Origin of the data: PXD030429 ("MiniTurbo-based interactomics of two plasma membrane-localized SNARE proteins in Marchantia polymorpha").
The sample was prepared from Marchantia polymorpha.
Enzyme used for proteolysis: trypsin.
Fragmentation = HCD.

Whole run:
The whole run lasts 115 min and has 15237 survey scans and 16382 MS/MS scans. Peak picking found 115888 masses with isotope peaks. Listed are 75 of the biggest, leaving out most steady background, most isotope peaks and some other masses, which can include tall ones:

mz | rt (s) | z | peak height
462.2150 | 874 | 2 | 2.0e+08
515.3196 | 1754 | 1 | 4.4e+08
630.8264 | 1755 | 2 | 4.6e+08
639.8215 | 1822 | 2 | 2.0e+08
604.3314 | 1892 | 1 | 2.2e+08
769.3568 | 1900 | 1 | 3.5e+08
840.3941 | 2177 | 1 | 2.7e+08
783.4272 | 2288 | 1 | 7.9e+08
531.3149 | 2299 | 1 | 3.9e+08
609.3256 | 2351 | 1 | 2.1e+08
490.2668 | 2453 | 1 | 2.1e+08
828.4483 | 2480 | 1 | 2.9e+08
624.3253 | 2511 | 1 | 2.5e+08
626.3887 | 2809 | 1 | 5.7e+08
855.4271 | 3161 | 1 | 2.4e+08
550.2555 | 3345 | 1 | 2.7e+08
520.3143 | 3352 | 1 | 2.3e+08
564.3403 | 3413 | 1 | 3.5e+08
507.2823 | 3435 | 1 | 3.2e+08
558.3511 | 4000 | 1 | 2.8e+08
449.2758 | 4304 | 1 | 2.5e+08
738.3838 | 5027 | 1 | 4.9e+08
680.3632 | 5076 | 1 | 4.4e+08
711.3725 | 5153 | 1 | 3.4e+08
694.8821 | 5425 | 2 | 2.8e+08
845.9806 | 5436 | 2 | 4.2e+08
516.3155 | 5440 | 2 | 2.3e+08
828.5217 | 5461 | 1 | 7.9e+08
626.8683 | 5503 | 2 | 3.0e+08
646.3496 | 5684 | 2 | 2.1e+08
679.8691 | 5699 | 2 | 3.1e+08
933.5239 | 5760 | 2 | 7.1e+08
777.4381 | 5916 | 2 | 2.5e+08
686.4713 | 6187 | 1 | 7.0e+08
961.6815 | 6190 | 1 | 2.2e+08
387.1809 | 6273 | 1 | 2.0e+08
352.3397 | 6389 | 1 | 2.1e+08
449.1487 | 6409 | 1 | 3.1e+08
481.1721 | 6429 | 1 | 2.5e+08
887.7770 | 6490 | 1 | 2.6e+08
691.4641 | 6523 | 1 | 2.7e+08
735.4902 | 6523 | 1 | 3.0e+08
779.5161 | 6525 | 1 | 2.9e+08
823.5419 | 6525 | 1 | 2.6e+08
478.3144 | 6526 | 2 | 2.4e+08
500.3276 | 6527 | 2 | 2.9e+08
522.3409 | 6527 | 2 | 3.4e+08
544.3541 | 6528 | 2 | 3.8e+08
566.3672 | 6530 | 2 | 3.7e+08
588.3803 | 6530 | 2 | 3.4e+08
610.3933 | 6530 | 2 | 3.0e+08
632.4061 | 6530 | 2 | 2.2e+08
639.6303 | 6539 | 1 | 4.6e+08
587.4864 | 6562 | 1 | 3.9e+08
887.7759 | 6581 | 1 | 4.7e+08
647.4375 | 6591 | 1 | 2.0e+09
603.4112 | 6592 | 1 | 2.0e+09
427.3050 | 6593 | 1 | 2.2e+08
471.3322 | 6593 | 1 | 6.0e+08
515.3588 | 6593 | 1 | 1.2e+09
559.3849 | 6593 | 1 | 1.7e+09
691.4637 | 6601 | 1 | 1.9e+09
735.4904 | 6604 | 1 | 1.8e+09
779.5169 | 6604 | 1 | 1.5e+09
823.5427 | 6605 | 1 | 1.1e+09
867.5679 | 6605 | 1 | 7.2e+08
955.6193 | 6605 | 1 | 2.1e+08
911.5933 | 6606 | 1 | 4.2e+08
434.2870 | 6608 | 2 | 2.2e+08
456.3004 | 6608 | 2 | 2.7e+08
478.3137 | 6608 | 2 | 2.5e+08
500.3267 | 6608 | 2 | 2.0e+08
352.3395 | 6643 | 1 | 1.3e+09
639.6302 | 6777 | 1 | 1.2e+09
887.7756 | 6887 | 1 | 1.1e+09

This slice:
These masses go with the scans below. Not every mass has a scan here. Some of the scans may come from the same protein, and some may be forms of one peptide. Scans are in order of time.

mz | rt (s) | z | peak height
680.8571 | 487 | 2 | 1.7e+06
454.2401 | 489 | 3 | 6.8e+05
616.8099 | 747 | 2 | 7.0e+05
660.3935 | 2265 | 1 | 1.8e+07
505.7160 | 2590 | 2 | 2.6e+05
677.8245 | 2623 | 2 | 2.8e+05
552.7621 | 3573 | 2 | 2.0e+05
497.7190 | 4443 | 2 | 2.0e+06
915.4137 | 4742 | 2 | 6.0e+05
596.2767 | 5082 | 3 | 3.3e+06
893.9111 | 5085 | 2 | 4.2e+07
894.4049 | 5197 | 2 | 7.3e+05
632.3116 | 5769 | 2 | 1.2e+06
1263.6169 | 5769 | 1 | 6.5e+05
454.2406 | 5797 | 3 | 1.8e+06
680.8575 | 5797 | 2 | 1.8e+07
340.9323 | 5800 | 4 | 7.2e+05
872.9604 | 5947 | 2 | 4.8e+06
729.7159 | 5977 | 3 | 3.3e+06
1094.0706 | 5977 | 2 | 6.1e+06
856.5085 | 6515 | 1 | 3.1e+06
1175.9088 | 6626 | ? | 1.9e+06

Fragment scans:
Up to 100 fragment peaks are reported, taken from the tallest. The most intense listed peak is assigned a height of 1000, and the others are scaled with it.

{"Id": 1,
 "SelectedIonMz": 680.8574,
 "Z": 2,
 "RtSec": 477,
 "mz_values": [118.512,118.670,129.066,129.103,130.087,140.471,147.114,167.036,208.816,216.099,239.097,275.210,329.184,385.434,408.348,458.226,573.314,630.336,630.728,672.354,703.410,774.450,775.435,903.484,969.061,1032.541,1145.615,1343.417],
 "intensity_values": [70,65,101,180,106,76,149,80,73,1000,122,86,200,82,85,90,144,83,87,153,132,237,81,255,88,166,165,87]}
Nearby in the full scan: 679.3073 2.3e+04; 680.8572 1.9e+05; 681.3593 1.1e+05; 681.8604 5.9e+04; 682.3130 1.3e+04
Possible peptides:
- TNLEEAEGNKKK, probability 99%
Source protein: ATP synthase epsilon chain, chloroplastic (atpE, P06285)
Annotation:
* 147.11 = y1
* 275.21 = y2
* 703.41 = y6
* 774.45 = y7
* 903.48 = y8
* 1032.54 = y9
* 1145.62 = y10
* 573.31 = y10^2
* 630.34 = y11^2
* 216.10 = b2
* 329.18 = b3
* 458.23 = b4
* 129.10 = y1-18
* 130.09 = y1-17
* 672.35 = precursor-17^2

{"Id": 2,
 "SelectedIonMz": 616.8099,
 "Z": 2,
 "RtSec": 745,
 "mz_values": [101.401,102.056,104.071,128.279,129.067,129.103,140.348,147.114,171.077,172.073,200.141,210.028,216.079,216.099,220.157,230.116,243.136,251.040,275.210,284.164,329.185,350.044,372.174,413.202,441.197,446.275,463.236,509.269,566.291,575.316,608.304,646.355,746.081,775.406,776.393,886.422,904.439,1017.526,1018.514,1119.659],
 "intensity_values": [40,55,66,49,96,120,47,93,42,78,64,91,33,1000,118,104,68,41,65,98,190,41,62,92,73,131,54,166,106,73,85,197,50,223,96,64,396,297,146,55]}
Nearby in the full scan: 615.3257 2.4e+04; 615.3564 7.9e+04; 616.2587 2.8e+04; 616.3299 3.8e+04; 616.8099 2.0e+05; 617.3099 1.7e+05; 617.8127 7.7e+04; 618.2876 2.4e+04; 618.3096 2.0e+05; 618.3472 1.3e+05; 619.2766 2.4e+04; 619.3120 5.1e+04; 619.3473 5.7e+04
Compared with scan 1, the neutral mass is about 128.10 Da lighter. Recurring here: scan 1's b2, b3, y1 and y2. Moved by the same mass: scan 1's y6 to 575.32 (y5 here), y7 to 646.36 (y6 here), y8 to 775.41 (y7 here), y9 to 904.44 (y8 here), y10 to 1017.53 (y9 here).
Possible peptides:
- TNLEEAEGNKK, probability 99%
Source protein: ATP synthase epsilon chain, chloroplastic (atpE, P06285)
Annotation:
* 147.11 = y1
* 275.21 = y2
* 446.28 = y4
* 575.32 = y5
* 646.36 = y6
* 775.41 = y7
* 904.44 = y8
* 1017.53 = y9
* 509.27 = y9^2
* 566.29 = y10^2
* 216.10 = b2
* 329.19 = b3
* 129.10 = y1-18
* 886.42 = y8-18
* 441.20 = b4-17
* 608.30 = precursor-17^2
* 172.07 = internal GN
* 243.14 = internal LE
* 102.06 = immonium E

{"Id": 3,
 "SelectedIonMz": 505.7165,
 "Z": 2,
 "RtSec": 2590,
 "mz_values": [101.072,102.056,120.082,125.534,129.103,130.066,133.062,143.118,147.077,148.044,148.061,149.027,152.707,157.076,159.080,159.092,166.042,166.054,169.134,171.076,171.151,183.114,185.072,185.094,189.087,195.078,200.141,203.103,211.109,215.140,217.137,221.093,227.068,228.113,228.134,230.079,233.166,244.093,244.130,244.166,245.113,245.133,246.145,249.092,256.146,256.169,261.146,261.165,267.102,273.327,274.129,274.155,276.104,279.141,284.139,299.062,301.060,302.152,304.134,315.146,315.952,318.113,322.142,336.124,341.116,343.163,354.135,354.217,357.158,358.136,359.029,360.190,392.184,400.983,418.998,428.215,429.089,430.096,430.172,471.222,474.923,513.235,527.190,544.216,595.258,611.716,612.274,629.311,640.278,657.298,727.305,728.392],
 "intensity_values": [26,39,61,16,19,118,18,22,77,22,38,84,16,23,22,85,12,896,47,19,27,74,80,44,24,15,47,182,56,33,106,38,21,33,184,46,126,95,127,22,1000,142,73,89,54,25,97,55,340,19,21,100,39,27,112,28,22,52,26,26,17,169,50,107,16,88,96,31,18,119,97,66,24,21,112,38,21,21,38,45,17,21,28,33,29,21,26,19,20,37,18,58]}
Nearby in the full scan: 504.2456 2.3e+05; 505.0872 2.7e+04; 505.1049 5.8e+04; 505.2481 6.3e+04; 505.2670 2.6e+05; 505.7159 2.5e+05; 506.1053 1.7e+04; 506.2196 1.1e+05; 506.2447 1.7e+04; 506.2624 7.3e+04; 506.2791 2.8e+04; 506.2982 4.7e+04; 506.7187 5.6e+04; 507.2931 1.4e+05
Possible peptides:
- LNDQWSTM[+15.9949], probability 99%
Source protein: ATP synthase epsilon chain, chloroplastic (atpE, P06285)
Annotation:
* 166.05 = y1
* 267.10 = y2
* 354.14 = y3
* 228.13 = b2
* 343.16 = b3
* 471.22 = b4
* 657.30 = b5
* 102.06 = y1-64
* 148.04 = y1-18
* 203.10 = y2-64
* 249.09 = y2-18
* 336.12 = y3-18
* 211.11 = b2-17
* 640.28 = b5-17
* 727.31 = b6-17
* 200.14 = a2
* 629.31 = a5
* 358.14 = internal NDQ
* 430.17 = internal DQW
* 544.22 = internal NDQW
* 101.07 = immonium Q
* 159.09 = immonium W

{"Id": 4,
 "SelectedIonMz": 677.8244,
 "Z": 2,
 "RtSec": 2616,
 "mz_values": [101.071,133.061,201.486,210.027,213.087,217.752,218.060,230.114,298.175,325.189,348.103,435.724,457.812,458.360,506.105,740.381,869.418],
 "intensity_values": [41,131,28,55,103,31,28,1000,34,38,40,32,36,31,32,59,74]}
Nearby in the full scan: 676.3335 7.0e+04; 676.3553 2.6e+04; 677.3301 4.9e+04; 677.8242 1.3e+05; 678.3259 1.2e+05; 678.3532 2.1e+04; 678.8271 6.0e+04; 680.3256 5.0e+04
Possible peptides:
- MPVQGAGVEAGQPN, probability 90%
Source protein: Uncharacterized protein (AXG93_1864s1440, A0A176WRV2)
Annotation:
* 133.06 = y1
* 230.11 = y2
* 740.38 = b8
* 869.42 = b9
* 213.09 = y2-17
* 325.19 = internal PVQ
* 101.07 = immonium Q

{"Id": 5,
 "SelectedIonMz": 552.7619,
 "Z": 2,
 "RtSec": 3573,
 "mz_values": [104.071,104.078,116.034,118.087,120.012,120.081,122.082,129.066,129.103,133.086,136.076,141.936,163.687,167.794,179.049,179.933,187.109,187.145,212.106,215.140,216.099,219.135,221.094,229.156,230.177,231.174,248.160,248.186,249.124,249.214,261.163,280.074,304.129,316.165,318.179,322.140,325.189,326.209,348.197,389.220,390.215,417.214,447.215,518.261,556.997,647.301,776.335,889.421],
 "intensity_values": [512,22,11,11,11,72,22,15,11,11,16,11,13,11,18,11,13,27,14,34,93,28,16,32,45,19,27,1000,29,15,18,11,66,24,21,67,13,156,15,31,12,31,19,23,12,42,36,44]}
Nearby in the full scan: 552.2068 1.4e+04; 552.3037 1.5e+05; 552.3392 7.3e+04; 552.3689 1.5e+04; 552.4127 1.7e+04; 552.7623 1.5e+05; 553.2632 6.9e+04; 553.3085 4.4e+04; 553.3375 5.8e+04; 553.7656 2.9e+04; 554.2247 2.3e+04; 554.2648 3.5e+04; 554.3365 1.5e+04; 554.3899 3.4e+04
Against scan 2, this peptide measures about 128.10 Da lighter. Shared peaks include scan 2's b2. Moved by the same mass: that scan's y4 to 318.18 (y3 here), y5 to 447.22 (y4 here), y6 to 518.26 (y5 here), y7 to 647.30 (y6 here), y8 to 776.34 (y7 here).
Possible peptides:
- TNLEEAEGNK, probability 90%
Source protein: ATP synthase epsilon chain, chloroplastic (atpE, P06285)
Annotation:
* 318.18 = y3
* 447.22 = y4
* 518.26 = y5
* 647.30 = y6
* 776.34 = y7
* 889.42 = y8
* 216.10 = b2
* 129.10 = y1-18

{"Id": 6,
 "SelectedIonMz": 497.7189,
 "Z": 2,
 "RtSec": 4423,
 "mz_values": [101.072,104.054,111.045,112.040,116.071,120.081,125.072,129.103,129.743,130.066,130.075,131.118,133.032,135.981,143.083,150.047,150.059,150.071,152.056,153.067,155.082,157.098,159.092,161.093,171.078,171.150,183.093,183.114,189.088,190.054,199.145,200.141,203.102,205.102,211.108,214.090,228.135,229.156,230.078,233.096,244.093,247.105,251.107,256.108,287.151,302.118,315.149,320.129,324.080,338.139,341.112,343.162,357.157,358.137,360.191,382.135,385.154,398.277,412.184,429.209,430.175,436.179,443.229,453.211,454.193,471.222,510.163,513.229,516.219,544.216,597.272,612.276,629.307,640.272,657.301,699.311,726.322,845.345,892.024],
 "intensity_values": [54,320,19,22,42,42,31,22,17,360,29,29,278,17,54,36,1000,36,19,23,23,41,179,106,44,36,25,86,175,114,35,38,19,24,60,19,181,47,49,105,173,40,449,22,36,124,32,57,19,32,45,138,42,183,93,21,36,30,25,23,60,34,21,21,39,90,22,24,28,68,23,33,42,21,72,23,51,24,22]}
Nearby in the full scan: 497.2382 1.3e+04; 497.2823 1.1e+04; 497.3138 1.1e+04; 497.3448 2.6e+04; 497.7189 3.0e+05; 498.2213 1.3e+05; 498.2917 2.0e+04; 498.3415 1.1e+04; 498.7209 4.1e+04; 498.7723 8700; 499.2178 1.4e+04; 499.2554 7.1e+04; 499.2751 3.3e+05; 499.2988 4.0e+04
Against scan 3, this peptide measures about 16.00 Da lighter. Shared peaks include that scan's b2, b3, b4 and b5. Moved by the same mass: scan 3's y1 to 150.06, y2 to 251.11, y3 to 338.14.
Possible peptides:
- LNDQWSTM, probability 99%
Source protein: ATP synthase epsilon chain, chloroplastic (atpE, P06285)
Annotation:
* 150.06 = y1
* 251.11 = y2
* 338.14 = y3
* 228.14 = b2
* 343.16 = b3
* 471.22 = b4
* 657.30 = b5
* 233.10 = y2-18
* 320.13 = y3-18
* 211.11 = b2-17
* 453.21 = b4-18
* 454.19 = b4-17
* 640.27 = b5-17
* 726.32 = b6-18
* 200.14 = a2
* 443.23 = a4
* 629.31 = a5
* 161.09 = internal ST-28
* 171.08 = internal ST-18
* 189.09 = internal ST
* 230.08 = internal ND
* 244.09 = internal DQ
* 287.15 = internal QW-28
* 315.15 = internal QW
* 358.14 = internal NDQ
* 430.18 = internal DQW
* 544.22 = internal NDQW
* 101.07 = immonium Q
* 104.05 = immonium M
* 159.09 = immonium W

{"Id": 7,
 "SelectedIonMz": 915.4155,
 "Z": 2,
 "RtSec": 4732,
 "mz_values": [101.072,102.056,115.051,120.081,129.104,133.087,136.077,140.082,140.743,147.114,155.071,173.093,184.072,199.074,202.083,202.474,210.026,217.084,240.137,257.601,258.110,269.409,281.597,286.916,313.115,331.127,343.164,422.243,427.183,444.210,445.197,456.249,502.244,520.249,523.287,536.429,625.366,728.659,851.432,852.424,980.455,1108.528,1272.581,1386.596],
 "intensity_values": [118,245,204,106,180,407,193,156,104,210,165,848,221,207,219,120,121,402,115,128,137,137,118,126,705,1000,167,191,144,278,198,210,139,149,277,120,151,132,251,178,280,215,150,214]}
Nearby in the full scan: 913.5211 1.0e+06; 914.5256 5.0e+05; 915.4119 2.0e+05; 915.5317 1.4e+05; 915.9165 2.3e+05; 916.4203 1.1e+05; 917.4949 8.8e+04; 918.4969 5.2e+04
Possible peptides:
- [+43.0058]-ASEIDYQEAQETFQK, probability 85%
- another sequence or form, probability 15%
Source protein: ATP synthase epsilon chain, chloroplastic (atpE, P06285)
Annotation:
* 147.11 = y1
* 422.24 = y3
* 523.29 = y4
* 851.43 = y7
* 1108.53 = y9
* 115.05 = b1
* 202.08 = b2
* 331.13 = b3
* 444.21 = b4
* 129.10 = y1-18
* 184.07 = b2-18
* 313.12 = b3-18
* 199.07 = internal SE-18
* 217.08 = internal SE
* 258.11 = internal QE
* 445.20 = internal SEID
* 101.07 = immonium Q
* 102.06 = immonium E
* 120.08 = immonium F
* 136.08 = immonium Y

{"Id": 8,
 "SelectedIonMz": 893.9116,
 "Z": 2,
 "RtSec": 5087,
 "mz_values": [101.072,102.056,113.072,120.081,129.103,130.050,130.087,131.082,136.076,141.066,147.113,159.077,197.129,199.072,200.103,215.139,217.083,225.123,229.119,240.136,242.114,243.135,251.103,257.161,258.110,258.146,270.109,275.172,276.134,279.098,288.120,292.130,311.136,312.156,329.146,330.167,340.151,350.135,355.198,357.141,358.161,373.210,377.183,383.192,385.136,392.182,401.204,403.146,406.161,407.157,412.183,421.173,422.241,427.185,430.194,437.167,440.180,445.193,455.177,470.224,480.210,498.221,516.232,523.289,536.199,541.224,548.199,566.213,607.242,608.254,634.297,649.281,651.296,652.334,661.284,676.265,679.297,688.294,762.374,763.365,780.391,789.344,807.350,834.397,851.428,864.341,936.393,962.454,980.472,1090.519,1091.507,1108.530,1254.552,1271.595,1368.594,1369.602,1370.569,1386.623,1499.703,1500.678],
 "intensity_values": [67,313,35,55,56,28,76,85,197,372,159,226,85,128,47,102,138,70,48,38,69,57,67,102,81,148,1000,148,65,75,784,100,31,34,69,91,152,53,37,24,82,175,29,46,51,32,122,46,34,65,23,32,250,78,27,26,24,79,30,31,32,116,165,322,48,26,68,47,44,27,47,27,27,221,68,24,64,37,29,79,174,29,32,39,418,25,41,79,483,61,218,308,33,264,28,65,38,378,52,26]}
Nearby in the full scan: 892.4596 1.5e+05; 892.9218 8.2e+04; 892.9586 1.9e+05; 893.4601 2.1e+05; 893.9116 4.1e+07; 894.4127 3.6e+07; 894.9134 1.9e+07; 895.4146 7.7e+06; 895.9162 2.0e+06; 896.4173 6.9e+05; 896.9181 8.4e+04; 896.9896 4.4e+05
Against scan 7, the neutral mass is about 43.01 Da lighter. The peaks in common include that scan's y1, y3, y4, y7 and y9. Shifted by that mass: that scan's b2 to 159.08, b3 to 288.12, b4 to 401.20.
Possible peptides:
- ASEIDYQEAQETFQK, probability 99%
Source protein: ATP synthase epsilon chain, chloroplastic (atpE, P06285)
Annotation:
* 147.11 = y1
* 275.17 = y2
* 422.24 = y3
* 523.29 = y4
* 652.33 = y5
* 780.39 = y6
* 851.43 = y7
* 980.47 = y8
* 1108.53 = y9
* 1271.60 = y10
* 1386.62 = y11
* 1499.70 = y12
* 159.08 = b2
* 288.12 = b3
* 401.20 = b4
* 516.23 = b5
* 679.30 = b6
* 807.35 = b7
* 936.39 = b8
* 129.10 = y1-18
* 130.09 = y1-17
* 257.16 = y2-18
* 258.15 = y2-17
* 762.37 = y6-18
* 763.37 = y6-17
* 834.40 = y7-17
* 962.45 = y8-18
* 1090.52 = y9-18
* 1091.51 = y9-17
* 1369.60 = y11-17
* 141.07 = b2-18
* 270.11 = b3-18
* 383.19 = b4-18
* 498.22 = b5-18
* 661.28 = b6-18
* 789.34 = b7-18
* 131.08 = a2
* 373.21 = a4
* 651.30 = a6
* 199.07 = internal SE-18
* 200.10 = internal AQ
* 215.14 = internal EI-28
* 217.08 = internal SE
* 225.12 = internal EI-18
* 229.12 = internal ID
* 243.14 = internal EI
* 251.10 = internal DY-28
* 258.11 = internal QE
* 276.13 = internal FQ
* 279.10 = internal DY
* 292.13 = internal YQ
* 311.14 = internal QEA-18
* 312.16 = internal SEI-18
* 329.15 = internal QEA
* 330.17 = internal SEI
* 340.15 = internal EID-18
* 358.16 = internal EID
* 377.18 = internal TFQ
* 392.18 = internal IDY
* 407.16 = internal DYQ
* 421.17 = internal YQE
* 430.19 = internal AQET
* 445.19 = internal SEID
* 536.20 = internal DYQE
* 101.07 = immonium Q
* 102.06 = immonium E
* 120.08 = immonium F
* 136.08 = immonium Y

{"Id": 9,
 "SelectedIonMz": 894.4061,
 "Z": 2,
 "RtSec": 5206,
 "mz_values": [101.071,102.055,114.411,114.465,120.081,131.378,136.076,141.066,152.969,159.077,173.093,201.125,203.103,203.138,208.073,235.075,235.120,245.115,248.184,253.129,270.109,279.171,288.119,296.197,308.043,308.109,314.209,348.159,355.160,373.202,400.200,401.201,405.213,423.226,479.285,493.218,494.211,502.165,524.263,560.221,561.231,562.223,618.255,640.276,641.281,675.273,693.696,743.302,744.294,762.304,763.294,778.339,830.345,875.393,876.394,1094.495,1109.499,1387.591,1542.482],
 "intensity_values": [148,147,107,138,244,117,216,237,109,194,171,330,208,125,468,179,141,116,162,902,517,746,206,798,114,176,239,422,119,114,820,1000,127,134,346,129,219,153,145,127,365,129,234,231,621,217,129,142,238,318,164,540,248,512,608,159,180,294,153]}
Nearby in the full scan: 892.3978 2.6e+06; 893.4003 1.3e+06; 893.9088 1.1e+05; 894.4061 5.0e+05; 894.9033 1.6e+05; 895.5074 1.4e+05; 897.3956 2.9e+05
Compared with scan 8, this peptide measures about 0.99 Da heavier. The peaks in common include that scan's b2, b3 and b4. Shifted by that mass: scan 8's y3 to 423.23, y9 to 1109.50, y11 to 1387.59.
Possible peptides:
- ASEIDYQEAQETFQ[+0.9840]K, probability 65%
- another sequence or form, probability 35%
Source protein: ATP synthase epsilon chain, chloroplastic (atpE, P06285), if the peptide is right
Annotation:
* 423.23 = y3
* 524.26 = y4
* 1109.50 = y9
* 1387.59 = y11
* 159.08 = b2
* 288.12 = b3
* 401.20 = b4
* 405.21 = y3-18
* 141.07 = b2-18
* 270.11 = b3-18
* 101.07 = immonium Q
* 102.06 = immonium E
* 120.08 = immonium F
* 136.08 = immonium Y

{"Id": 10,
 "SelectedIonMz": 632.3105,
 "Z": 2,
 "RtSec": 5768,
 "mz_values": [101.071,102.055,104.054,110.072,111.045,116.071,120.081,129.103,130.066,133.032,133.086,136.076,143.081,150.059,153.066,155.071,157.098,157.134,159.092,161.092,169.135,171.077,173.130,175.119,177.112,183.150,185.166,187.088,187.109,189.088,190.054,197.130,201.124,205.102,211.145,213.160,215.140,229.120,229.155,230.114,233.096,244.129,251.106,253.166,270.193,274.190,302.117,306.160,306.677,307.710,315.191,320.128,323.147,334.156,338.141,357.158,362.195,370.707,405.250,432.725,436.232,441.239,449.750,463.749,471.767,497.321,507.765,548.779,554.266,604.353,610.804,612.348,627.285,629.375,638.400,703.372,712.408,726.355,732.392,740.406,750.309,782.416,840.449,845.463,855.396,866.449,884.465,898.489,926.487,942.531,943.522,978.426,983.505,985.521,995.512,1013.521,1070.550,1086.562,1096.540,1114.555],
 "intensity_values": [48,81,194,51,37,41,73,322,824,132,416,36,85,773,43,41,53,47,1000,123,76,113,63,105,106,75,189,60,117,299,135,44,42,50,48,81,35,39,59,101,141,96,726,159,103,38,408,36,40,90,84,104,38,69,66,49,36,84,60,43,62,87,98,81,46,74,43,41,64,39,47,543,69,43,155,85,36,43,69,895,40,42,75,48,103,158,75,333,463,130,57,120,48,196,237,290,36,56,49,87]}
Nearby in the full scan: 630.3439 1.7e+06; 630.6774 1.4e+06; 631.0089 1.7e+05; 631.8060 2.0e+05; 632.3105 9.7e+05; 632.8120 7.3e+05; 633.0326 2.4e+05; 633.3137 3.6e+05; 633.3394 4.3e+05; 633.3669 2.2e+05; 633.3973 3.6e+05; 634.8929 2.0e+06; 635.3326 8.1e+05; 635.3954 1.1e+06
Compared with scan 6, this peptide measures about 269.18 Da heavier. Shared peaks include that scan's y1, y2 and y3. Shifted by that mass: that scan's b2 to 497.32 (b4 here), b3 to 612.35 (b5 here), b4 to 740.41 (b6 here), b5 to 926.49 (b7 here).
Possible peptides:
- IRLNDQWSTM, probability 99%
Source protein: ATP synthase epsilon chain, chloroplastic (atpE, P06285)
Annotation:
* 150.06 = y1
* 251.11 = y2
* 338.14 = y3
* 270.19 = b2
* 497.32 = b4
* 612.35 = b5
* 306.68 = b5^2
* 740.41 = b6
* 370.71 = b6^2
* 926.49 = b7
* 463.75 = b7^2
* 1013.52 = b8
* 233.10 = y2-18
* 320.13 = y3-18
* 253.17 = b2-17
* 362.20 = b6-17^2
* 995.51 = b8-18
* 548.78 = b9-18^2
* 712.41 = a6
* 898.49 = a7
* 985.52 = a8
* 161.09 = internal ST-28
* 171.08 = internal ST-18
* 189.09 = internal ST
* 101.07 = immonium Q
* 104.05 = immonium M
* 159.09 = immonium W

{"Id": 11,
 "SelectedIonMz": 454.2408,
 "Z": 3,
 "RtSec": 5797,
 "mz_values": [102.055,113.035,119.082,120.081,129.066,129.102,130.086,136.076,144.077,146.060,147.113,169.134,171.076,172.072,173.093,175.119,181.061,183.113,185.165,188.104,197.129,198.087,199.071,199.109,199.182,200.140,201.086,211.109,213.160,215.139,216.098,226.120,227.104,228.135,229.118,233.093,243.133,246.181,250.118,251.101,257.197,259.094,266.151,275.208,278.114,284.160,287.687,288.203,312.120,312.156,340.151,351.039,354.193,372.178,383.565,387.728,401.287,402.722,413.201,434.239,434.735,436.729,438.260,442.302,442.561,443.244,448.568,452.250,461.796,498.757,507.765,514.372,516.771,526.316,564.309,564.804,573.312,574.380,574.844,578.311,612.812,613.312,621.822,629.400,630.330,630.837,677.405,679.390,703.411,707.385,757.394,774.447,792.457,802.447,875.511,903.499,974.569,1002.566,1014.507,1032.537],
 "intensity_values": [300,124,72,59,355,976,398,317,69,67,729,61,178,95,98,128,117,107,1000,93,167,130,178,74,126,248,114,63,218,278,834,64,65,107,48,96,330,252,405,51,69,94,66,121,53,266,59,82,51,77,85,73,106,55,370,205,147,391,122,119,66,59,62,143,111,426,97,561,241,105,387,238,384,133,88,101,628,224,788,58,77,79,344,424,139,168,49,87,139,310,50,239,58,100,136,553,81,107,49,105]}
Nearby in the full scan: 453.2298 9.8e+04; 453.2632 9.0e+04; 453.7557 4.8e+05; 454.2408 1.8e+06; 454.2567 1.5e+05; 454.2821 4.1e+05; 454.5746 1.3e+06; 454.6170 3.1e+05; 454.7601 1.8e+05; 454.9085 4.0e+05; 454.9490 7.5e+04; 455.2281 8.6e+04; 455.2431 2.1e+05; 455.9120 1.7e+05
The same neutral mass as scan 1, in a different charge state, but 89 min later. The peaks in common include scan 1's y1, y2, y6, y7, y8, y9, y10^2 and y11^2.
Possible peptides:
- TNLEEAEGNKKK, probability 99%
Source protein: ATP synthase epsilon chain, chloroplastic (atpE, P06285)
Annotation:
* 147.11 = y1
* 275.21 = y2
* 287.69 = y5^2
* 703.41 = y6
* 774.45 = y7
* 387.73 = y7^2
* 903.50 = y8
* 452.25 = y8^2
* 1032.54 = y9
* 516.77 = y9^2
* 573.31 = y10^2
* 630.33 = y11^2
* 216.10 = b2
* 129.10 = y1-18
* 130.09 = y1-17
* 257.20 = y2-18
* 443.24 = y8-18^2
* 507.77 = y9-18^2
* 564.31 = y10-18^2
* 564.80 = y10-17^2
* 621.82 = y11-17^2
* 198.09 = b2-18
* 199.07 = b2-17
* 312.16 = b3-17
* 188.10 = a2
* 448.57 = precursor-17^3
* 372.18 = internal LEE
* 102.06 = immonium E
* 630.84 = y11^2 13C

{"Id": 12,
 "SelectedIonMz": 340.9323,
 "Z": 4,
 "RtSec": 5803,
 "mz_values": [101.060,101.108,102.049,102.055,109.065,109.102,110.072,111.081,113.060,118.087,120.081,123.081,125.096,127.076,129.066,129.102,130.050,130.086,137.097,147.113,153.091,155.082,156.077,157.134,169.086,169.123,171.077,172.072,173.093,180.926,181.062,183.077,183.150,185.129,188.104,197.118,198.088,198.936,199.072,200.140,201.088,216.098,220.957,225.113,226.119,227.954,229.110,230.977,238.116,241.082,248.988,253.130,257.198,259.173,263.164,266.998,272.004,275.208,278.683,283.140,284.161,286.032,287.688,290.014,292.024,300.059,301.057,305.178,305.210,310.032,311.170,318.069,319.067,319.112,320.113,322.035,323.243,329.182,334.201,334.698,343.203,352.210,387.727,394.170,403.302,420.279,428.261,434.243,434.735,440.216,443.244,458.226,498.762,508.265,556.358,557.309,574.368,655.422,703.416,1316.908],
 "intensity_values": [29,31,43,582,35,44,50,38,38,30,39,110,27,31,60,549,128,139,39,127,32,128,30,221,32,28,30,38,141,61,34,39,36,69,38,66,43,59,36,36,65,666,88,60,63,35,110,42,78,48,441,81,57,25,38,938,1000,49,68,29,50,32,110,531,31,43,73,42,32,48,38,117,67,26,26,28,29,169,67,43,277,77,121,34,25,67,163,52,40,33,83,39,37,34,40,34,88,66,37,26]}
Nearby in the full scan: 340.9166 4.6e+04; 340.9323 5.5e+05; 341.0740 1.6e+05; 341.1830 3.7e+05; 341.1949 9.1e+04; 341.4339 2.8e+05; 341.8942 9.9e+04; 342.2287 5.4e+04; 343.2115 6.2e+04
The same neutral mass as scan 1, in a different charge state, but 89 min later. The peaks in common include that scan's b2, b3, b4, y1, y2 and y6.
Possible peptides:
- TNLEEAEGNKKK, probability 99%
Source protein: ATP synthase epsilon chain, chloroplastic (atpE, P06285)
Annotation:
* 147.11 = y1
* 275.21 = y2
* 403.30 = y3
* 574.37 = y5
* 287.69 = y5^2
* 703.42 = y6
* 352.21 = y6^2
* 387.73 = y7^2
* 216.10 = b2
* 329.18 = b3
* 458.23 = b4
* 129.10 = y1-18
* 130.09 = y1-17
* 257.20 = y2-18
* 343.20 = y6-18^2
* 443.24 = y8-18^2
* 198.09 = b2-18
* 199.07 = b2-17
* 311.17 = b3-18
* 440.22 = b4-18
* 188.10 = a2
* 428.26 = internal GNKK
* 101.11 = immonium K
* 102.06 = immonium E

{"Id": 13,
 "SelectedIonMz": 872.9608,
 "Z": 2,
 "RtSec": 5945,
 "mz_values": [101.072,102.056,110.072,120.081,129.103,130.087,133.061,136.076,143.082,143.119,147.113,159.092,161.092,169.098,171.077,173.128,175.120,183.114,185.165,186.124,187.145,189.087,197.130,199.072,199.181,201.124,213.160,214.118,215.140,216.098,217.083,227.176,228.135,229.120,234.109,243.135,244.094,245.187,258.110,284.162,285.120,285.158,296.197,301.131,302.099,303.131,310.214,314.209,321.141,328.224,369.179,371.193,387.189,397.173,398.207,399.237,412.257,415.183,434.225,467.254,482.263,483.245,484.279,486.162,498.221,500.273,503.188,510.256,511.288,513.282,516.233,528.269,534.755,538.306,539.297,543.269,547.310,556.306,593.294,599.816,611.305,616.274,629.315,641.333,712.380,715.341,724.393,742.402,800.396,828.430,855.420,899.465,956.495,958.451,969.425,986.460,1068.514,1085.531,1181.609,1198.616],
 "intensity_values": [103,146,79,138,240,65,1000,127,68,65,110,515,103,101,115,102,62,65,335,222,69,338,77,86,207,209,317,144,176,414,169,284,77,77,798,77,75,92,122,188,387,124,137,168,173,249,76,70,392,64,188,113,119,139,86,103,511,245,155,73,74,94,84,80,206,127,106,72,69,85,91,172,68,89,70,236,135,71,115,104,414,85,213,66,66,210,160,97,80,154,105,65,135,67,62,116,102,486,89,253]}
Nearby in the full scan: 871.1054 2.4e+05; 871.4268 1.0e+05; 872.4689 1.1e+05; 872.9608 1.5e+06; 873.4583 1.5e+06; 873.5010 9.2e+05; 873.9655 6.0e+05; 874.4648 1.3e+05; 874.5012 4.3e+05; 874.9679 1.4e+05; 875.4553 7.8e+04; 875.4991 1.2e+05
Possible peptides:
- IVWNSDIQEIILSTN, probability 99%
Source protein: ATP synthase epsilon chain, chloroplastic (atpE, P06285)
Annotation:
* 133.06 = y1
* 234.11 = y2
* 321.14 = y3
* 434.23 = y4
* 547.31 = y5
* 213.16 = b2
* 399.24 = b3
* 513.28 = b4
* 715.34 = b6
* 828.43 = b7
* 956.50 = b8
* 1085.53 = b9
* 1198.62 = b10
* 216.10 = y2-18
* 217.08 = y2-17
* 303.13 = y3-18
* 1068.51 = b9-17
* 185.17 = a2
* 296.20 = internal ILS-18
* 314.21 = internal ILS
* 371.19 = internal IQE
* 484.28 = internal IQEI
* 503.19 = internal WNSD
* 101.07 = immonium Q
* 102.06 = immonium E
* 159.09 = immonium W

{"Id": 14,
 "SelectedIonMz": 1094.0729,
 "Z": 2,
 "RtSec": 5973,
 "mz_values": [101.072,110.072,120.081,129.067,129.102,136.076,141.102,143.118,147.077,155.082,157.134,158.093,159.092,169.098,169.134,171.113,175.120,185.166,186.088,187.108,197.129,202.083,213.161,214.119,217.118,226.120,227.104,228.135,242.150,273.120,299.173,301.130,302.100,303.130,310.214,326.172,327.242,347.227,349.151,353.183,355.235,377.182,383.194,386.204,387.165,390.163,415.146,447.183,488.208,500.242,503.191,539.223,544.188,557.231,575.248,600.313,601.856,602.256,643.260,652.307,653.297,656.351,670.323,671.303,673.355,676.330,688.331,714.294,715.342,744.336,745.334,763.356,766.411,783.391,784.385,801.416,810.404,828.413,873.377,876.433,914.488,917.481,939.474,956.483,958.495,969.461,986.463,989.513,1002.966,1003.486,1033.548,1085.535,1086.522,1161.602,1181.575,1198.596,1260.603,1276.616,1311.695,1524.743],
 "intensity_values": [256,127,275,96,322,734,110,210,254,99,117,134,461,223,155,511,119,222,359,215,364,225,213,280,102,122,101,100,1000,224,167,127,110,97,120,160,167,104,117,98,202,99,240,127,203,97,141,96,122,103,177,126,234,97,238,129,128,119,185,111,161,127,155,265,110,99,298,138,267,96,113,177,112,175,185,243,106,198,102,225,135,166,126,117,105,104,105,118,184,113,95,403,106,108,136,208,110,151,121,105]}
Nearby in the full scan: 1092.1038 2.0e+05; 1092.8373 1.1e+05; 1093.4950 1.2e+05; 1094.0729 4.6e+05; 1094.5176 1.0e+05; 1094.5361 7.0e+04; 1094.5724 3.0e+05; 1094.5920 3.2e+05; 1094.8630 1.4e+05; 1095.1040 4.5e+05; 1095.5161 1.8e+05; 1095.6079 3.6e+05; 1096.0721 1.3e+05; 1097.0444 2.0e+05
Against scan 13, the neutral mass is about 442.22 Da heavier. The peaks in common include scan 13's b2, b6, b7, b8, b9 and b10. Moved by the same mass: scan 13's y2 to 676.33 (y7 here), y3 to 763.36 (y8 here), y4 to 876.43 (y9 here), y5 to 989.51 (y10 here).
Possible peptides:
- IVWNSDIQEIILSTNSGQIG, probability 99%
Source protein: ATP synthase epsilon chain, chloroplastic (atpE, P06285)
Annotation:
* 676.33 = y7
* 763.36 = y8
* 876.43 = y9
* 989.51 = y10
* 213.16 = b2
* 600.31 = b5
* 715.34 = b6
* 828.41 = b7
* 956.48 = b8
* 1085.54 = b9
* 1198.60 = b10
* 1311.70 = b11
* 171.11 = y2-18
* 299.17 = y3-18
* 745.33 = y8-18
* 810.40 = b7-18
* 939.47 = b8-17
* 1181.58 = b10-17
* 185.17 = a2
* 101.07 = immonium Q
* 159.09 = immonium W

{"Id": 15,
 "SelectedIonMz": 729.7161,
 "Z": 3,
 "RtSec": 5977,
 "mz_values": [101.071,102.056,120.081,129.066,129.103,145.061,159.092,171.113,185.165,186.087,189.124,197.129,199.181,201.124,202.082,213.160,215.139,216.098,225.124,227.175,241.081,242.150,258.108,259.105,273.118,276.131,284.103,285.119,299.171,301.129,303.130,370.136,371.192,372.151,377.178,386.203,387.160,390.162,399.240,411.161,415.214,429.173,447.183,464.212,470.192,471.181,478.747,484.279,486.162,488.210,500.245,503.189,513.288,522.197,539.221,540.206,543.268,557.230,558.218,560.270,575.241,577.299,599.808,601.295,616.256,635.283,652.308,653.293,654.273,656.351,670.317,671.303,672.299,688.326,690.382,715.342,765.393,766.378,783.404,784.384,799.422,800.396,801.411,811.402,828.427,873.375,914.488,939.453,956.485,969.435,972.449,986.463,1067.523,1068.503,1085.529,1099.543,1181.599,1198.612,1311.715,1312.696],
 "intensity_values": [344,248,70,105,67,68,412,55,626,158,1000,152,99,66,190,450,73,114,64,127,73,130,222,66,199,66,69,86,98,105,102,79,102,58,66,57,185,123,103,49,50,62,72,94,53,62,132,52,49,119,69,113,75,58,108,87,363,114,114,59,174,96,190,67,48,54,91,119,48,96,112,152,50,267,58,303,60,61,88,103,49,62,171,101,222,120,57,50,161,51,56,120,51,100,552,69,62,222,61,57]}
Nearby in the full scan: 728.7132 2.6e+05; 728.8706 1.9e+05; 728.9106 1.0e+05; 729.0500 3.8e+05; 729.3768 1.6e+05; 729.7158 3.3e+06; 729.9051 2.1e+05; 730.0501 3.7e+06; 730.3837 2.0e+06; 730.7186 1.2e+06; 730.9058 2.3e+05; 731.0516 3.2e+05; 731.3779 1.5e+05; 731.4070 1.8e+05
The same neutral mass as scan 14, in a different charge state and at about the same time. Shared peaks include scan 14's b2, b6, b7, b8, b9 and b10.
Possible peptides:
- IVWNSDIQEIILSTNSGQIG, probability 99%
Source protein: ATP synthase epsilon chain, chloroplastic (atpE, P06285)
Annotation:
* 189.12 = y2
* 213.16 = b2
* 399.24 = b3
* 513.29 = b4
* 715.34 = b6
* 828.43 = b7
* 956.49 = b8
* 1085.53 = b9
* 1198.61 = b10
* 171.11 = y2-18
* 299.17 = y3-18
* 811.40 = b7-17
* 939.45 = b8-17
* 1067.52 = b9-18
* 1068.50 = b9-17
* 185.17 = a2
* 259.11 = internal NSG
* 273.12 = internal SGQ
* 285.12 = internal STN-18
* 303.13 = internal STN
* 371.19 = internal IQE
* 386.20 = internal SGQI
* 387.16 = internal NSGQ
* 390.16 = internal STNS
* 484.28 = internal IQEI
* 503.19 = internal WNSD
* 101.07 = immonium Q
* 102.06 = immonium E
* 159.09 = immonium W

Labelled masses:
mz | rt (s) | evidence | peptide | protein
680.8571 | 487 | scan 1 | TNLEEAEGNKKK | atpE
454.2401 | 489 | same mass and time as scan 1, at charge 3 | TNLEEAEGNKKK | atpE
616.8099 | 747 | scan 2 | TNLEEAEGNKK | atpE
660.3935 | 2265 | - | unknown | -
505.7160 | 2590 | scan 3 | LNDQWSTM[+15.9949] | atpE
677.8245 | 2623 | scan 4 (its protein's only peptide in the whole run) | MPVQGAGVEAGQPN | Uncharacterized protein (A0A176WRV2) (rests on one peptide)
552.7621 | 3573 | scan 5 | TNLEEAEGNK | atpE
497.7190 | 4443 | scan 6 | LNDQWSTM | atpE
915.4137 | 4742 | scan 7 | [+43.0058]-ASEIDYQEAQETFQK | atpE
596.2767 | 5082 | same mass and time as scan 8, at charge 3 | ASEIDYQEAQETFQK | atpE
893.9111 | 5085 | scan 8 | ASEIDYQEAQETFQK | atpE
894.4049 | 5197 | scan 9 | ASEIDYQEAQETFQ[+0.9840]K (uncertain) | atpE, if the peptide is right
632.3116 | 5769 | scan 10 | IRLNDQWSTM | atpE
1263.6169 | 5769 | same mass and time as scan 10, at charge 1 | IRLNDQWSTM | atpE
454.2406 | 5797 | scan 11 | TNLEEAEGNKKK | atpE
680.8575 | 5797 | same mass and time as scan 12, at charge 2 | TNLEEAEGNKKK | atpE
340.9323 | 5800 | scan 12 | TNLEEAEGNKKK | atpE
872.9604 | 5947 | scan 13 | IVWNSDIQEIILSTN | atpE
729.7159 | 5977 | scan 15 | IVWNSDIQEIILSTNSGQIG | atpE
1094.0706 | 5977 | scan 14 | IVWNSDIQEIILSTNSGQIG | atpE
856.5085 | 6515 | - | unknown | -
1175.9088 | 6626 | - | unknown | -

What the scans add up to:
- Scans 1, 2, 3, 5, 6, 7, 8, 10, 11, 12, 13, 14 and 15: 8 peptides of ATP synthase epsilon chain, chloroplastic (atpE, P06285). These scans cover residues 12-31, 50-59, 83-97 and 100-111 of its 135 residues. Scan 9 may belong here too.